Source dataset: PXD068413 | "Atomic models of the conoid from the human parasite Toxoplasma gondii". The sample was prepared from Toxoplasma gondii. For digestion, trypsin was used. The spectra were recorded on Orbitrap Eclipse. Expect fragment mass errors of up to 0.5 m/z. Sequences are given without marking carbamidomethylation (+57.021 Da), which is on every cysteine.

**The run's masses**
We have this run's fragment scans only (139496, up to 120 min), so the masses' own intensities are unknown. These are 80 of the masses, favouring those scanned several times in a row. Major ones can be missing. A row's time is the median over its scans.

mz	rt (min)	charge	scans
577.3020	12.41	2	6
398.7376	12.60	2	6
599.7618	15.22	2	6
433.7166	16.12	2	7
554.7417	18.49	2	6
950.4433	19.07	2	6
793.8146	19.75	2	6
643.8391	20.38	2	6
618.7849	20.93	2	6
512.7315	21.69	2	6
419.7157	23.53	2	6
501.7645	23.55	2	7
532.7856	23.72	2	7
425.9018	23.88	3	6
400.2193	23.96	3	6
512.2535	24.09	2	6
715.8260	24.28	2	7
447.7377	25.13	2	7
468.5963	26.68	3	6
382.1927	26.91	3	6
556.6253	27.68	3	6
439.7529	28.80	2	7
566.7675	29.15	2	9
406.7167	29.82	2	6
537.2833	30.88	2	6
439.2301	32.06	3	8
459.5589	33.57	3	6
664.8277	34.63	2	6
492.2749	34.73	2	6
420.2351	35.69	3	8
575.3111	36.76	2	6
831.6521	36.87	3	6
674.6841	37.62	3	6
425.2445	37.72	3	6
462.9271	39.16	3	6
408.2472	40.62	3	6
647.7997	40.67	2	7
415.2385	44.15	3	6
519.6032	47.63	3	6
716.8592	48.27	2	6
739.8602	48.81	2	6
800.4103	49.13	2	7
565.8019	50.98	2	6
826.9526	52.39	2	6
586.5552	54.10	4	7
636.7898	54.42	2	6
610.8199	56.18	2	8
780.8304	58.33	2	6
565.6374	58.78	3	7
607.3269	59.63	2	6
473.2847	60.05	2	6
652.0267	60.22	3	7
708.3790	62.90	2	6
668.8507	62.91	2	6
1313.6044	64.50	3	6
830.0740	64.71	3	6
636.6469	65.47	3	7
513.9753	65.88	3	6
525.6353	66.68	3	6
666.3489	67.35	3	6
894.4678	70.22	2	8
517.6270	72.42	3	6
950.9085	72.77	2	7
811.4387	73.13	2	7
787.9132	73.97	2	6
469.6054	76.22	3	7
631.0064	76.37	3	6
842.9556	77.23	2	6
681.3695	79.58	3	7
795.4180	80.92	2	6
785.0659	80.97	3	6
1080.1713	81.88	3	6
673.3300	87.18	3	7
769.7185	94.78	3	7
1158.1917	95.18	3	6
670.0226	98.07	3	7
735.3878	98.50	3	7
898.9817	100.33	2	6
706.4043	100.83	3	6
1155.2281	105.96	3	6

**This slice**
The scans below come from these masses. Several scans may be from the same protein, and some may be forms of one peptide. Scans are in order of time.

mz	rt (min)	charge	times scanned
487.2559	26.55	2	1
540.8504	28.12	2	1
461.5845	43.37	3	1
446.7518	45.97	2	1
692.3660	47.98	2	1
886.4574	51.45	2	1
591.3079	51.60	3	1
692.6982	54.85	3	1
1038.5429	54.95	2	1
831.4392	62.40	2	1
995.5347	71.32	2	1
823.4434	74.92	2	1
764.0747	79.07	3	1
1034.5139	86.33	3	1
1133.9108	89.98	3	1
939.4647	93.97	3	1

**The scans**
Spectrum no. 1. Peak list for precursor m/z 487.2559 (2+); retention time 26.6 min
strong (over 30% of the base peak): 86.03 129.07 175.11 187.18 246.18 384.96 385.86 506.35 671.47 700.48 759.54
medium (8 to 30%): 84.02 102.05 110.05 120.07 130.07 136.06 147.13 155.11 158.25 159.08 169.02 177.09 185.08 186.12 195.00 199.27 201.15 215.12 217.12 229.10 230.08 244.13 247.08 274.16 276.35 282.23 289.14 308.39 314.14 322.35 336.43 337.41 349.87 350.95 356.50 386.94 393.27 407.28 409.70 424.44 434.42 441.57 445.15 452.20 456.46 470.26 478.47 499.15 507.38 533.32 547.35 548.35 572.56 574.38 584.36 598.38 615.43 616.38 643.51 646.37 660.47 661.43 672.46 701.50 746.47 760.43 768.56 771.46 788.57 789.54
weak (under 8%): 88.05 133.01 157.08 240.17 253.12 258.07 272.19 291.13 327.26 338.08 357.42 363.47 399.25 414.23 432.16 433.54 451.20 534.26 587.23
Fragment assignments:
m/z 86.03: immonium L/I
m/z 110.05: immonium H
m/z 120.07: immonium F
m/z 133.01: a1
m/z 157.08: y1-H2O
m/z 175.11: y1
m/z 246.18: y2 or a2
m/z 274.16: b2
m/z 322.35: y5++
m/z 393.27: y3
m/z 451.20: b4-NH3
m/z 478.47: precursor-H2O++
m/z 506.35: y4
m/z 507.38: y4 isotope
m/z 643.51: y5
m/z 700.48: y6
m/z 701.50: y6 isotope
Top candidate: CIGHLFAR (firm, 99%)

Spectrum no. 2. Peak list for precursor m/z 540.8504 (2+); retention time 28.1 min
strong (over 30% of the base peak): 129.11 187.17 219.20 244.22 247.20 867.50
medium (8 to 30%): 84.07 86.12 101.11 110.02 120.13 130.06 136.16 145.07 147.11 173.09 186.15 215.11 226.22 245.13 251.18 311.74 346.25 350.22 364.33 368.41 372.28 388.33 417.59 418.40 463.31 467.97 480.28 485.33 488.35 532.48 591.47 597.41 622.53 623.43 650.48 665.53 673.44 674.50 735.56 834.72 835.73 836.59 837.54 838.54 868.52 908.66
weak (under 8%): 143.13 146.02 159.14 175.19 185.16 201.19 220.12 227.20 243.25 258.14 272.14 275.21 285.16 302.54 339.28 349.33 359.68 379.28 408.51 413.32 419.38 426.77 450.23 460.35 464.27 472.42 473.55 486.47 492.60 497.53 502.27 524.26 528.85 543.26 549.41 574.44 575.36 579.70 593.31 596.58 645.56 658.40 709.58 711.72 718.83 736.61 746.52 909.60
Fragment assignments:
m/z 86.12: immonium L/I
m/z 110.02: immonium H
m/z 129.11: y1-H2O
m/z 147.11: y1
m/z 219.20: a2
m/z 226.22: y2-H2O
m/z 244.22: y2
m/z 247.20: b2
m/z 311.74: y5++
m/z 346.25: b3
m/z 368.41: y6++
m/z 372.28: y3
m/z 485.33: y4
m/z 596.58: b5
m/z 622.53: y5
m/z 709.58: b6
m/z 735.56: y6
m/z 834.72: y7
m/z 835.73: y7 isotope
Top candidate: FVVLHLKPK (firm, 99%)

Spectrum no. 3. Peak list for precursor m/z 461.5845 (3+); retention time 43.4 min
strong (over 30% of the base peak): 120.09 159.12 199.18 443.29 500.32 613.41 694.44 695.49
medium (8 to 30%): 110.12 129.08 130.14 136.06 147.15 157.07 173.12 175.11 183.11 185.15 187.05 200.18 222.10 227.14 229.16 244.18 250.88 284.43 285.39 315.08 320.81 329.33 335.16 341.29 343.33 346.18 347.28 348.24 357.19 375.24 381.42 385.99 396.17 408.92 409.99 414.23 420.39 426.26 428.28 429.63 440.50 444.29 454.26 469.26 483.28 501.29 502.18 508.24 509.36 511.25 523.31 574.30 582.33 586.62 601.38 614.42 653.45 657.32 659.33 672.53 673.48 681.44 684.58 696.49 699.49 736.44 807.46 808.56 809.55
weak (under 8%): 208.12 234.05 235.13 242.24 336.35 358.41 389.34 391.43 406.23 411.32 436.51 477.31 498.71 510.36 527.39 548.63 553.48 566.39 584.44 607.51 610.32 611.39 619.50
Fragment assignments:
m/z 175.11: y1
m/z 229.16: b2
m/z 346.18: y3
m/z 357.19: b3
m/z 385.99: b8++
m/z 411.32: b4-NH3
m/z 426.26: y4-NH3
m/z 428.28: b4
m/z 443.29: y4
m/z 444.29: y4 isotope
m/z 483.28: y5-NH3
m/z 500.32: y5
m/z 501.29: y5 isotope
m/z 527.39: b5
m/z 610.32: b6-H2O
m/z 613.41: y6
m/z 614.42: y6 isotope
m/z 699.49: b7
Top candidate: LDQAVTAALGPNGR (firm, 99%)

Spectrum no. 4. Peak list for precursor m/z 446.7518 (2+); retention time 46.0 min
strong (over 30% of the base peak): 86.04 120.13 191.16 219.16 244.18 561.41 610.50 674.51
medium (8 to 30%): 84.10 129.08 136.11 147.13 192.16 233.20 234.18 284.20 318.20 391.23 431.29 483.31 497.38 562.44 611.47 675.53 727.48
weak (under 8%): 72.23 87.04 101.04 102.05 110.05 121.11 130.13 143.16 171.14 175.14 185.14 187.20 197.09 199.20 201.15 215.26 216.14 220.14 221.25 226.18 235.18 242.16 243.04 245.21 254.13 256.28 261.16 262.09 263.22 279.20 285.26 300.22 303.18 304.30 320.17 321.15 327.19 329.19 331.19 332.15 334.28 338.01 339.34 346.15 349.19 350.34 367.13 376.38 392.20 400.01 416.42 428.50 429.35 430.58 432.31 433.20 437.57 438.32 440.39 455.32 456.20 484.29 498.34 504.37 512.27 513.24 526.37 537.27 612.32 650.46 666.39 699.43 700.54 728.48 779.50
Fragment assignments:
m/z 86.04: immonium L/I
m/z 120.13: immonium F
m/z 129.08: y1-H2O
m/z 147.13: y1
m/z 191.16: a2
m/z 201.15: b2-H2O
m/z 219.16: b2
m/z 226.18: y2-H2O
m/z 244.18: y2
m/z 332.15: b3
m/z 391.23: y3
m/z 504.37: y4
m/z 561.41: y5
m/z 562.44: y5 isotope
m/z 674.51: y6
m/z 675.53: y6 isotope
Top candidate: AFLGLM(ox)PK (firm, 99%)

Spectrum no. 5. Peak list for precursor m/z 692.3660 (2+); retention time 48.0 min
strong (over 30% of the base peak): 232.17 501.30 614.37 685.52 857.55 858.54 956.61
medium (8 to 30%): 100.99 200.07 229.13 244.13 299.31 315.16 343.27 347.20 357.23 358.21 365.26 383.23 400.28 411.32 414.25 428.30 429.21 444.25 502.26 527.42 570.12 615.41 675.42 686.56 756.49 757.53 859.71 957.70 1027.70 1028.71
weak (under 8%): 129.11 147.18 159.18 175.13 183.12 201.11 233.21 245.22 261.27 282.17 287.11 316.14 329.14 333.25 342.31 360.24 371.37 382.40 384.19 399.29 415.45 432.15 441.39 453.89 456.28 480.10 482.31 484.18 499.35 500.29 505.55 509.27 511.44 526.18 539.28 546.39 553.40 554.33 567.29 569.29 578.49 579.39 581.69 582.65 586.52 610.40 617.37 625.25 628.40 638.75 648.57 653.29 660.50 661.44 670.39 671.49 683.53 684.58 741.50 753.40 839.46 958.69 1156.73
Compared with scan 3, the neutral mass is about 0.99 Da heavier. The peaks in common include that scan's b2, b3, b4, b5 and y1.
Fragment assignments:
m/z 175.13: y1
m/z 229.13: b2
m/z 232.17: y2
m/z 343.27: y7++
m/z 347.20: y3
m/z 357.23: b3
m/z 400.28: a4
m/z 411.32: b4-NH3
m/z 428.30: b4
m/z 429.21: b4 isotope
m/z 444.25: y4
m/z 499.35: a5
m/z 501.30: y5
m/z 502.26: y5 isotope
m/z 509.27: b5-H2O
m/z 527.42: b5
m/z 610.40: b6-H2O
m/z 614.37: y6
m/z 615.41: y6 isotope
m/z 628.40: b6
m/z 685.52: y7
m/z 686.56: y7 isotope
m/z 753.40: b8-NH3
m/z 756.49: y8
m/z 757.53: y8 isotope
m/z 839.46: y9-H2O
m/z 857.55: y9
m/z 858.54: y9 isotope
m/z 956.61: y10
m/z 957.70: y10 isotope
m/z 1027.70: y11
m/z 1028.71: y11 isotope
Top candidate: LDQAVTAALGPN(deam)GR (firm, 98%)

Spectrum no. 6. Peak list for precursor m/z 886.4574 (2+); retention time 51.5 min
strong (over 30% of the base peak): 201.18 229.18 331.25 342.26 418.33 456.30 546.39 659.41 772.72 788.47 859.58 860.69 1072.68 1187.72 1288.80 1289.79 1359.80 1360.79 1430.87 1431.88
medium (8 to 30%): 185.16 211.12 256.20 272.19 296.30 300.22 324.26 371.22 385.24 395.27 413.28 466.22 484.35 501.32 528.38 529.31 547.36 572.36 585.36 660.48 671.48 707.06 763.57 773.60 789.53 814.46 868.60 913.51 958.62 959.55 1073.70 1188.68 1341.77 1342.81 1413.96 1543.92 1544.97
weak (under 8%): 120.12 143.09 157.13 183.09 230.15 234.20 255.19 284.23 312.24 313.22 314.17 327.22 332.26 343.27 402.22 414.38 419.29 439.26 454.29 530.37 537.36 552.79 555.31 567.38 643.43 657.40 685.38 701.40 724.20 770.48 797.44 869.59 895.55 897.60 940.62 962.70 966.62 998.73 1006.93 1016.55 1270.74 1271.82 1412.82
Fragment assignments:
m/z 201.18: a2
m/z 211.12: b2-H2O
m/z 229.18: b2
m/z 234.20: y2
m/z 313.22: y3-H2O
m/z 324.26: b3-H2O
m/z 331.25: y3
m/z 342.26: b3
m/z 385.24: a4
m/z 395.27: b4-H2O
m/z 413.28: b4
m/z 414.38: b4 isotope
m/z 418.33: y4
m/z 419.29: y4 isotope
m/z 466.22: b5-H2O
m/z 484.35: b5
m/z 528.38: y5-H2O
m/z 529.31: y5-NH3
m/z 530.37: y5-NH3 isotope
m/z 546.39: y5
m/z 547.36: y5 isotope
m/z 567.38: b6-H2O
m/z 585.36: b6
m/z 659.41: y6
m/z 660.48: y6 isotope
m/z 671.48: y13-H2O++
m/z 707.06: y14-H2O++
m/z 763.57: y15-H2O++
m/z 770.48: y7-H2O
m/z 772.72: y15++
m/z 788.47: y7
m/z 789.53: y7 isotope
m/z 797.44: b8-NH3
m/z 814.46: b8
m/z 859.58: y8
m/z 860.69: y8 isotope
m/z 895.55: b9-H2O
m/z 913.51: b9
m/z 940.62: y9-H2O
m/z 958.62: y9
m/z 959.55: y9 isotope
m/z 966.62: b10-H2O
m/z 1072.68: y10
m/z 1073.70: y10 isotope
m/z 1187.72: y11
m/z 1188.68: y11 isotope
m/z 1270.74: y12-H2O
m/z 1271.82: y12-H2O isotope
m/z 1288.80: y12
m/z 1289.79: y12 isotope
m/z 1341.77: y13-H2O
m/z 1342.81: y13-NH3
m/z 1359.80: y13
m/z 1360.79: y13 isotope
m/z 1412.82: y14-H2O
m/z 1430.87: y14
m/z 1431.88: y14 isotope
m/z 1543.92: y15
m/z 1544.97: y15 isotope
Top candidate: EVIAATDNVAEIQSPSK (firm, 99%)

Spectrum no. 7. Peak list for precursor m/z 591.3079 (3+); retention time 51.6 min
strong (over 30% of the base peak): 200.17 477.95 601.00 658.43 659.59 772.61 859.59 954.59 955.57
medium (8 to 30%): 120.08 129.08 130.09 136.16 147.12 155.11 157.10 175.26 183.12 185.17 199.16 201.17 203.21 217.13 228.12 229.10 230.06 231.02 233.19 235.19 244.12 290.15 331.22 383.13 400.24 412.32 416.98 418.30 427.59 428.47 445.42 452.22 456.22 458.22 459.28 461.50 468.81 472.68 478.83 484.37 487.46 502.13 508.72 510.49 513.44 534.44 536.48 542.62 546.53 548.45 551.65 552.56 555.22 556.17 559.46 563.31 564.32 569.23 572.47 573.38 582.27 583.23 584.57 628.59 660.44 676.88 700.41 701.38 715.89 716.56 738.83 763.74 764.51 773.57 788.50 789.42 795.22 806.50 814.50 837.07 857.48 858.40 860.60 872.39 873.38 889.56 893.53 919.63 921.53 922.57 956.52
The same neutral mass as scan 6, in a different charge state and at about the same time. Recurring here: that scan's b5, b8, y3, y4, y5, y7, y8 and y15++.
Fragment assignments:
m/z 147.12: y1
m/z 229.10: b2
m/z 331.22: y3
m/z 418.30: y4
m/z 484.37: b5
m/z 546.53: y5
m/z 700.41: b7
m/z 772.61: y15++
m/z 788.50: y7
m/z 814.50: b8
m/z 859.59: y8
m/z 860.60: y8 isotope
Top candidate: EVIAATDNVAEIQSPSK (firm, 98%)

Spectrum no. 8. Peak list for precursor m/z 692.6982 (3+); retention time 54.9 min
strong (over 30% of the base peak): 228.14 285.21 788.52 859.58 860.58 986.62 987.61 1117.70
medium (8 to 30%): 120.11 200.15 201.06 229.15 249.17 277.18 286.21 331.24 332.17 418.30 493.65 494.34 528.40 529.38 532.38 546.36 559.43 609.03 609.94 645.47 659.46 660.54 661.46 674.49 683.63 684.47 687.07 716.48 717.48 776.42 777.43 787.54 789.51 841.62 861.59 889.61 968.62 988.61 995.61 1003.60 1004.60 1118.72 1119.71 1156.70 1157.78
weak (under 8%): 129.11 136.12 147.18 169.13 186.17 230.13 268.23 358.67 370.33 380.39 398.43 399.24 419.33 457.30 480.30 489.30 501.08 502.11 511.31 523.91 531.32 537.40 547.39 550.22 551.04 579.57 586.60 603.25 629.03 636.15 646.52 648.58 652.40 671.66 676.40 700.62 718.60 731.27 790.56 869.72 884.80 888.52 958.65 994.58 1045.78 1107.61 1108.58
Fragment assignments:
m/z 120.11: immonium F
m/z 147.18: y1
m/z 331.24: y3
m/z 418.30: y4
m/z 419.33: y4 isotope
m/z 529.38: y5-NH3
m/z 532.38: b4
m/z 546.36: y5
m/z 547.39: y5 isotope
m/z 559.43: b10++
m/z 609.03: b11++
m/z 645.47: b5
m/z 646.52: b5 isotope
m/z 659.46: y6
m/z 716.48: b6
m/z 717.48: b6 isotope
m/z 787.54: b7
m/z 788.52: y7
m/z 789.51: y7 isotope
m/z 859.58: y8
m/z 860.58: y8 isotope
m/z 888.52: b8
m/z 958.65: y9
m/z 1003.60: b9
m/z 1004.60: b9 isotope
m/z 1117.70: b10
m/z 1118.72: b10 isotope
Top candidate: FREVIAATDNVAEIQSPSK at M+1 (firm, 99%)

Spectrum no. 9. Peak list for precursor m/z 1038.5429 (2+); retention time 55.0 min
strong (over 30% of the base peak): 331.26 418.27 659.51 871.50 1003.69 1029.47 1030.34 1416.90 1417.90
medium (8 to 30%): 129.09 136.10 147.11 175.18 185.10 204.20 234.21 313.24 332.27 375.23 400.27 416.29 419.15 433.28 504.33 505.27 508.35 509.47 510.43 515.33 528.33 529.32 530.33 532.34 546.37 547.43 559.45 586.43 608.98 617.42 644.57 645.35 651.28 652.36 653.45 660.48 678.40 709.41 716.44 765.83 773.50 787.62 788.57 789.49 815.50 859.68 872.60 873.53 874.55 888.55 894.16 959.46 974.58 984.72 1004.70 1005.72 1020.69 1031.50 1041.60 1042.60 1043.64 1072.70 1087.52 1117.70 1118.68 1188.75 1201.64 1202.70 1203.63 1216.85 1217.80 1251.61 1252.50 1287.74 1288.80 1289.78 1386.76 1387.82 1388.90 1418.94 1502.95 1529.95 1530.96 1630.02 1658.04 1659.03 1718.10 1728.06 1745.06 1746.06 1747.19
Fragment assignments:
m/z 147.11: y1
m/z 234.21: y2
m/z 331.26: y3
m/z 416.29: b3-NH3
m/z 418.27: y4
m/z 419.15: y4 isotope
m/z 433.28: b3
m/z 515.33: b4-NH3
m/z 532.34: b4
m/z 546.37: y5
m/z 547.43: y5 isotope
m/z 617.42: a5
m/z 659.51: y6
m/z 660.48: y6 isotope
m/z 787.62: b7
m/z 788.57: y7
m/z 859.68: y8
m/z 871.50: b8-NH3
m/z 888.55: b8
m/z 1003.69: b9
m/z 1004.70: b9 isotope
m/z 1029.47: precursor-H2O++
m/z 1072.70: y10
m/z 1117.70: b10
m/z 1118.68: b10 isotope
m/z 1188.75: a11
m/z 1216.85: b11
m/z 1217.80: b11 isotope
m/z 1287.74: b12
m/z 1288.80: y12
m/z 1289.78: y12 isotope
m/z 1388.90: a13
m/z 1416.90: b13
m/z 1417.90: b13 isotope
m/z 1529.95: b14
m/z 1530.96: b14 isotope
m/z 1630.02: a15
m/z 1658.04: b15
m/z 1659.03: b15 isotope
m/z 1728.06: b16-NH3
m/z 1745.06: b16
m/z 1746.06: b16 isotope
Top candidate: FREVIAATDNVAEIQSPSK at M+1 (firm, 98%)

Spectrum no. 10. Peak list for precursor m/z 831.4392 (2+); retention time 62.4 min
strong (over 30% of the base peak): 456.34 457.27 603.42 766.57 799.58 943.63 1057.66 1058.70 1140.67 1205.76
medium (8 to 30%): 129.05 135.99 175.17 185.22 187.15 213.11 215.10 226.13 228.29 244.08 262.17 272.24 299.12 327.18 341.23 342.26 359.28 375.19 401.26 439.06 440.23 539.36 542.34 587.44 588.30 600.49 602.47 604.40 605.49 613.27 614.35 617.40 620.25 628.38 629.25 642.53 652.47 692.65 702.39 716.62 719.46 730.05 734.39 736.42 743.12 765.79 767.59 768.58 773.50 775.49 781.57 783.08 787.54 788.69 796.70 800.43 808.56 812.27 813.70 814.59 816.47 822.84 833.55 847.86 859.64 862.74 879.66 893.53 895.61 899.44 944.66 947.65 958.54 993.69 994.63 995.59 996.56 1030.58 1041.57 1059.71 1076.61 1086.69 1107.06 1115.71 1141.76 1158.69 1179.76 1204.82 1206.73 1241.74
Fragment assignments:
m/z 175.17: y1
m/z 187.15: a2
m/z 215.10: b2
m/z 272.24: b3
m/z 341.23: b4-H2O
m/z 359.28: b4 or y3
m/z 440.23: b5-H2O
m/z 456.34: y4
m/z 457.27: y4 isotope
m/z 587.44: b6-H2O
m/z 603.42: y5
m/z 604.40: y5 isotope
m/z 652.47: y11++
m/z 702.39: b7-NH3
m/z 716.62: y6
m/z 719.46: b7
m/z 943.63: y8
m/z 944.66: y8 isotope
m/z 1041.57: b10-H2O
m/z 1057.66: y9
m/z 1204.82: y10
Top candidate: ITGSVM(ox)NINIM(ox)PALR (firm, 99%)

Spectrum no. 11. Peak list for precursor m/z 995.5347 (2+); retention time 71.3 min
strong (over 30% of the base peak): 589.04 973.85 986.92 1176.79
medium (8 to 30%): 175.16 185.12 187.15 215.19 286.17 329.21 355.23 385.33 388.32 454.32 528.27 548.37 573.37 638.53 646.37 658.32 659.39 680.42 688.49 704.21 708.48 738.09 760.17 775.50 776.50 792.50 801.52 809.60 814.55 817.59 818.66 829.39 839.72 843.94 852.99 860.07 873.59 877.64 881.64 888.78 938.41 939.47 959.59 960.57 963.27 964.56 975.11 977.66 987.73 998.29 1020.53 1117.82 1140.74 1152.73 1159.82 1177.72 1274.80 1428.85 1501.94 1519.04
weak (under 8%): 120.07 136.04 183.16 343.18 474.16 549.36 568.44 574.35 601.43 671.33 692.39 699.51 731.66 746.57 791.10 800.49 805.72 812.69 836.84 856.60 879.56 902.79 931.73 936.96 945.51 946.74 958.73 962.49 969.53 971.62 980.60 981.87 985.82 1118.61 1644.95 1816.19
Fragment assignments:
m/z 136.04: immonium Y
m/z 175.16: y1
m/z 187.15: a2
m/z 215.19: b2
m/z 286.17: b3
m/z 355.23: b4-H2O
m/z 385.33: y3
m/z 454.32: b5-H2O
m/z 548.37: y4
m/z 568.44: b7-H2O
m/z 589.04: y9++
m/z 646.37: y10++
m/z 699.51: b8
m/z 731.66: y12++
m/z 760.17: y13++
m/z 809.60: y14++
m/z 814.55: b9
m/z 817.59: y6
m/z 818.66: y6 isotope
m/z 852.99: y15++
m/z 879.56: y16-H2O++
m/z 888.78: y16++
m/z 946.74: y7
m/z 986.92: precursor-H2O++
m/z 1176.79: y9
m/z 1177.72: y9 isotope
m/z 1816.19: b17
Top candidate: TLASVGGIDTEEIRYPLR (firm, 99%)

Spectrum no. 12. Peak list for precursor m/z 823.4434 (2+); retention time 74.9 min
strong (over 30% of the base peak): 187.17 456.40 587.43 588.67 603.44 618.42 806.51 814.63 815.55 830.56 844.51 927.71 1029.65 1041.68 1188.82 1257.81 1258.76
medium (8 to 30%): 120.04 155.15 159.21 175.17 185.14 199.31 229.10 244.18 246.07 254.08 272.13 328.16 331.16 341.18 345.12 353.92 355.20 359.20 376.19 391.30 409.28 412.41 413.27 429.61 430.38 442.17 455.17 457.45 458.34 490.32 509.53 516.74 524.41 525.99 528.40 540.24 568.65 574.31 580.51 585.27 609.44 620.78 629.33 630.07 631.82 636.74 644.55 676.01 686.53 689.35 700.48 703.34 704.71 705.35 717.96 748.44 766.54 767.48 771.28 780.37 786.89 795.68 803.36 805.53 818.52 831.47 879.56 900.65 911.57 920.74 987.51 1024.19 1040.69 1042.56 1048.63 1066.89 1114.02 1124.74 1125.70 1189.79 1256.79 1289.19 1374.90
Compared with scan 10, the neutral mass is about 15.99 Da lighter. Shared peaks include that scan's b3, y1 and y4. Shifted by that mass: scan 10's y5 to 587.43, y6 to 700.48, y8 to 927.71, y9 to 1041.68, y10 to 1188.82.
Fragment assignments:
m/z 175.17: y1
m/z 187.17: a2
m/z 244.18: a3
m/z 272.13: b3
m/z 359.20: y3 or b4
m/z 456.40: y4
m/z 457.45: y4 isotope
m/z 458.34: b5
m/z 587.43: y5
m/z 644.55: y11++
m/z 700.48: y6
m/z 927.71: y8
m/z 1041.68: y9
m/z 1042.56: y9 isotope
m/z 1188.82: y10
m/z 1189.79: y10 isotope
m/z 1374.90: y12
Top candidate: ITGSVM(ox)NINIMPALR (firm, 99%)

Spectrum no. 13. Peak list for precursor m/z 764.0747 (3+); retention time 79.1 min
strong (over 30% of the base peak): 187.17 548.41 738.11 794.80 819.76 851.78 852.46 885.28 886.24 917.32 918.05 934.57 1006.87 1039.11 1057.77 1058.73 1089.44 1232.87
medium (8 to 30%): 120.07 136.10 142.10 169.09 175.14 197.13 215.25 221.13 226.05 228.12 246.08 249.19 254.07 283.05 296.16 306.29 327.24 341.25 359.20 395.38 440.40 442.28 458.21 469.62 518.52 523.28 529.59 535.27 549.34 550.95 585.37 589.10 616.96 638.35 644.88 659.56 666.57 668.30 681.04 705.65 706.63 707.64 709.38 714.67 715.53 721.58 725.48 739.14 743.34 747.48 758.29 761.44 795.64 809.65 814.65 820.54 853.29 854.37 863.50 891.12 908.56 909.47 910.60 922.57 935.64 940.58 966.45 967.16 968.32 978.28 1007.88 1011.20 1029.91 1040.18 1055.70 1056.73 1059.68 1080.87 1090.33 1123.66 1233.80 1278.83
Fragment assignments:
m/z 136.10: immonium Y
m/z 175.14: y1
m/z 187.17: a2
m/z 197.13: b2-H2O
m/z 215.25: b2
m/z 341.25: b4-H2O
m/z 359.20: b4
m/z 440.40: b5-H2O
m/z 458.21: b5
m/z 548.41: y4
m/z 549.34: y4 isotope
m/z 681.04: y11++
m/z 738.11: y12++
m/z 758.29: precursor-H2O+++
m/z 794.80: y13++
m/z 814.65: b15++
m/z 819.76: y6
m/z 851.78: y14++
m/z 917.32: y15++
m/z 1058.73: b19++
m/z 1089.44: y19++
Top candidate: ITGSVMNINIM(ox)PALRDPIYR (firm, 99%)

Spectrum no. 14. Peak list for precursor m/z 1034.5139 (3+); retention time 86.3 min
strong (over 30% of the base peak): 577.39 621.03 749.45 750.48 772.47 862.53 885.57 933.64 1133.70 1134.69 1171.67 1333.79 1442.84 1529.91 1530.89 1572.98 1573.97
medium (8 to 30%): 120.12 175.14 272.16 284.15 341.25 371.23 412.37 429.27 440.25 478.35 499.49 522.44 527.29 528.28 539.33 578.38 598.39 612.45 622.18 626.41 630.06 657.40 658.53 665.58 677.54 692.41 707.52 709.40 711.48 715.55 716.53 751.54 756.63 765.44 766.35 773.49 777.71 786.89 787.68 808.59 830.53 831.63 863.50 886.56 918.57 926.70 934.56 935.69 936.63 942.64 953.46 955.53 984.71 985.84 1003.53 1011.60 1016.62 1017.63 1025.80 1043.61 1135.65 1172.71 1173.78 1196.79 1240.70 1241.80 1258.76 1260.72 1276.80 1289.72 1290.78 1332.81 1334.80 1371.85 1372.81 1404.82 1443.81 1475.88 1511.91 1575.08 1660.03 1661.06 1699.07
Fragment assignments:
m/z 175.14: y1
m/z 478.35: y4
m/z 522.44: b9++
m/z 577.39: y5
m/z 578.38: y5 isotope
m/z 630.06: b11++
m/z 657.40: b5
m/z 692.41: y6
m/z 749.45: y7
m/z 750.48: y7 isotope
m/z 765.44: b14++
m/z 772.47: b6
m/z 773.49: b6 isotope
m/z 786.89: y16++
m/z 830.53: y17++
m/z 862.53: y8
m/z 863.50: y8 isotope
m/z 885.57: b7
m/z 886.56: b7 isotope
m/z 926.70: b18-H2O++
m/z 933.64: y9
m/z 934.56: y9 isotope
m/z 942.64: b8
m/z 1016.62: y10-H2O
m/z 1017.63: y10-NH3
m/z 1025.80: b20-H2O++
m/z 1043.61: b9
m/z 1133.70: y11
m/z 1134.69: y11 isotope
m/z 1171.67: b10
m/z 1172.71: b10 isotope
m/z 1196.79: b24-H2O++
m/z 1240.70: b11-H2O
m/z 1241.80: b11-H2O isotope
m/z 1258.76: b11
m/z 1289.72: y13
m/z 1290.78: y13 isotope
m/z 1371.85: b12
m/z 1372.81: b12 isotope
m/z 1404.82: y14
m/z 1442.84: b13
m/z 1443.81: b13 isotope
m/z 1475.88: y15
m/z 1511.91: b14-H2O
m/z 1529.91: b14
m/z 1530.89: b14 isotope
m/z 1572.98: y16
m/z 1573.97: y16 isotope
m/z 1660.03: y17
m/z 1661.06: y17 isotope
Top candidate: EREIEDIGTQSLASPADGVVTALGDVSSER (firm, 99%)

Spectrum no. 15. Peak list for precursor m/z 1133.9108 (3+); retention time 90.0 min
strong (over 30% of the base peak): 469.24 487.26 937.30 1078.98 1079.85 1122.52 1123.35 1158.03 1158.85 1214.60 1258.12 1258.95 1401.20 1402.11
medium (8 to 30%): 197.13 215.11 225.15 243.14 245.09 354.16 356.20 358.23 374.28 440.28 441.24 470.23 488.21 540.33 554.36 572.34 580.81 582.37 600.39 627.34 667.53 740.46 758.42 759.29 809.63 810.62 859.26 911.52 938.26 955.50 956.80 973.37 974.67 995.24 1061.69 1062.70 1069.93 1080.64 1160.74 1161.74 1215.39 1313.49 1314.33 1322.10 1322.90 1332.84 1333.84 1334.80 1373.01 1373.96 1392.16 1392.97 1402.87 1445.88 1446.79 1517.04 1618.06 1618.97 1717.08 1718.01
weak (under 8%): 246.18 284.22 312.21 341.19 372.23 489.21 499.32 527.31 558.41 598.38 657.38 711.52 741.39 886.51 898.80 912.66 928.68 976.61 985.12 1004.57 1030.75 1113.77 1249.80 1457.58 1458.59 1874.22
Fragment assignments:
m/z 215.11: a2
m/z 225.15: b2-H2O
m/z 243.14: b2
m/z 354.16: b3-H2O
m/z 372.23: b3
m/z 374.28: y3
m/z 469.24: b4-H2O
m/z 470.23: b4-H2O isotope
m/z 487.26: b4
m/z 488.21: b4 isotope
m/z 580.81: y10++
m/z 582.37: b5-H2O
m/z 600.39: b5
m/z 657.38: b6
m/z 740.46: b7-H2O or y6-H2O
m/z 758.42: b7 or y6
m/z 809.63: y15++
m/z 859.26: y16++
m/z 886.51: b8
m/z 937.30: y18++
m/z 955.50: b9-H2O
m/z 973.37: b9
m/z 974.67: y8
m/z 1061.69: y9
m/z 1062.70: y9 isotope
m/z 1078.98: y21++
m/z 1122.52: y22++
m/z 1158.03: y23++
m/z 1160.74: y10
m/z 1161.74: y10 isotope
m/z 1214.60: y24++
m/z 1258.12: y25++
m/z 1322.10: y26++ or b27++
m/z 1332.84: y12
m/z 1333.84: y12 isotope
m/z 1401.20: y28++
m/z 1445.88: y13
m/z 1446.79: y13 isotope
m/z 1457.58: y29++
m/z 1517.04: y14
m/z 1618.06: y15
m/z 1717.08: y16
Top candidate: EIEDIGTQSLASPADGVVTALGDVSSERVEQVK (firm, 99%)

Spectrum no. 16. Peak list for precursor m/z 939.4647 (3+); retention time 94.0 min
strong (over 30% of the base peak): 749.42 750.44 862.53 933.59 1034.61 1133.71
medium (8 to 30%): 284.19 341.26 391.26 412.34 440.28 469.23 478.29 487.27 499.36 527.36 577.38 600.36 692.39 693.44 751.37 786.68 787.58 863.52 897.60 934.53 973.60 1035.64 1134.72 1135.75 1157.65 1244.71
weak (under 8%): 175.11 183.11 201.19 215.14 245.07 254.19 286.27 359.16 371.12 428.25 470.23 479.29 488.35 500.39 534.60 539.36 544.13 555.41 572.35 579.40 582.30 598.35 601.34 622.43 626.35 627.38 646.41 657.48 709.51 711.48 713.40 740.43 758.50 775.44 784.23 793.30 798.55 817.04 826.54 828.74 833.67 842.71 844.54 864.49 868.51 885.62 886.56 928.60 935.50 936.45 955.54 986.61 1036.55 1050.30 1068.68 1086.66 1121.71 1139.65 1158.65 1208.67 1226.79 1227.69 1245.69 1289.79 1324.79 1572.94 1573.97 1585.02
Against scan 14, the neutral mass is about 285.15 Da lighter. Recurring here: that scan's y4, y5, y6, y7, y8, y11, y13 and y16. Shifted by that mass: that scan's b6 to 487.27 (b4 here), b7 to 600.36 (b5 here), b8 to 657.48 (b6 here), b9 to 758.50 (b7 here), b10 to 886.56 (b8 here).
Fragment assignments:
m/z 175.11: y1
m/z 215.14: a2
m/z 286.27: y2-H2O
m/z 391.26: y3
m/z 469.23: b4-H2O
m/z 478.29: y4
m/z 479.29: y4 isotope
m/z 487.27: b4
m/z 488.35: b4 isotope
m/z 572.35: a5
m/z 577.38: y5
m/z 600.36: b5
m/z 601.34: b5 isotope
m/z 657.48: b6
m/z 692.39: y6
m/z 740.43: b7-H2O
m/z 749.42: y7
m/z 750.44: y7 isotope
m/z 758.50: b7
m/z 844.54: y8-H2O
m/z 862.53: y8
m/z 863.52: y8 isotope
m/z 868.51: b8-H2O
m/z 886.56: b8
m/z 955.54: b9-H2O
m/z 973.60: b9
m/z 1034.61: y10
m/z 1035.64: y10 isotope
m/z 1068.68: b10-H2O
m/z 1086.66: b10
m/z 1133.71: y11
m/z 1134.72: y11 isotope
m/z 1139.65: b11-H2O
m/z 1157.65: b11
m/z 1158.65: b11 isotope
m/z 1244.71: b12
m/z 1245.69: b12 isotope
m/z 1289.79: y13
m/z 1324.79: b13-NH3
m/z 1572.94: y16
m/z 1573.97: y16 isotope
Top candidate: EIEDIGTQSLASPADGVVTALGDVSSER (firm, 99%)

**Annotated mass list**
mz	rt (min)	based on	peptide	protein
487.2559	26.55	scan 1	CIGHLFAR	Phosphatidylserine decarboxylase proenzyme, mitochondrial (S8F0R8)
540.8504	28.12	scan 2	FVVLHLKPK	Phosphatidylserine decarboxylase proenzyme, mitochondrial (S8F0R8)
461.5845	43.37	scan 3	LDQAVTAALGPNGR	Phosphatidylserine decarboxylase proenzyme, mitochondrial (S8F0R8)
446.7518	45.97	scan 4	AFLGLM(ox)PK	Phosphatidylserine decarboxylase proenzyme, mitochondrial (S8F0R8)
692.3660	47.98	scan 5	LDQAVTAALGPN(deam)GR	Phosphatidylserine decarboxylase proenzyme, mitochondrial (S8F0R8)
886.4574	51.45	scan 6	EVIAATDNVAEIQSPSK	Phosphatidylserine decarboxylase proenzyme, mitochondrial (S8F0R8)
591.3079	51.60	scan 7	EVIAATDNVAEIQSPSK	Phosphatidylserine decarboxylase proenzyme, mitochondrial (S8F0R8)
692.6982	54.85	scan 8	FREVIAATDNVAEIQSPSK at M+1	Phosphatidylserine decarboxylase proenzyme, mitochondrial (S8F0R8)
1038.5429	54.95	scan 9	FREVIAATDNVAEIQSPSK at M+1	Phosphatidylserine decarboxylase proenzyme, mitochondrial (S8F0R8)
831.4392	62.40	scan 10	ITGSVM(ox)NINIM(ox)PALR	Phosphatidylserine decarboxylase proenzyme, mitochondrial (S8F0R8)
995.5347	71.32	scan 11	TLASVGGIDTEEIRYPLR	Phosphatidylserine decarboxylase proenzyme, mitochondrial (S8F0R8)
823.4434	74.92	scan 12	ITGSVM(ox)NINIMPALR	Phosphatidylserine decarboxylase proenzyme, mitochondrial (S8F0R8)
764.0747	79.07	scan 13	ITGSVMNINIM(ox)PALRDPIYR	Phosphatidylserine decarboxylase proenzyme, mitochondrial (S8F0R8)
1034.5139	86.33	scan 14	EREIEDIGTQSLASPADGVVTALGDVSSER	Phosphatidylserine decarboxylase proenzyme, mitochondrial (S8F0R8)
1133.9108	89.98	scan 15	EIEDIGTQSLASPADGVVTALGDVSSERVEQVK	Phosphatidylserine decarboxylase proenzyme, mitochondrial (S8F0R8)
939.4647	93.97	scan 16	EIEDIGTQSLASPADGVVTALGDVSSER	Phosphatidylserine decarboxylase proenzyme, mitochondrial (S8F0R8)

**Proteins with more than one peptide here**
- Scans 1, 2, 3, 4, 5, 6, 7, 8, 9, 10, 11, 12, 13, 14, 15 and 16: 12 peptides of Phosphatidylserine decarboxylase proenzyme, mitochondrial (TGME49_225550, S8F0R8). These scans cover residues 74-87, 107-125, 140-177, 181-188, 194-228, 236-243 and 254-262 of its 427 residues.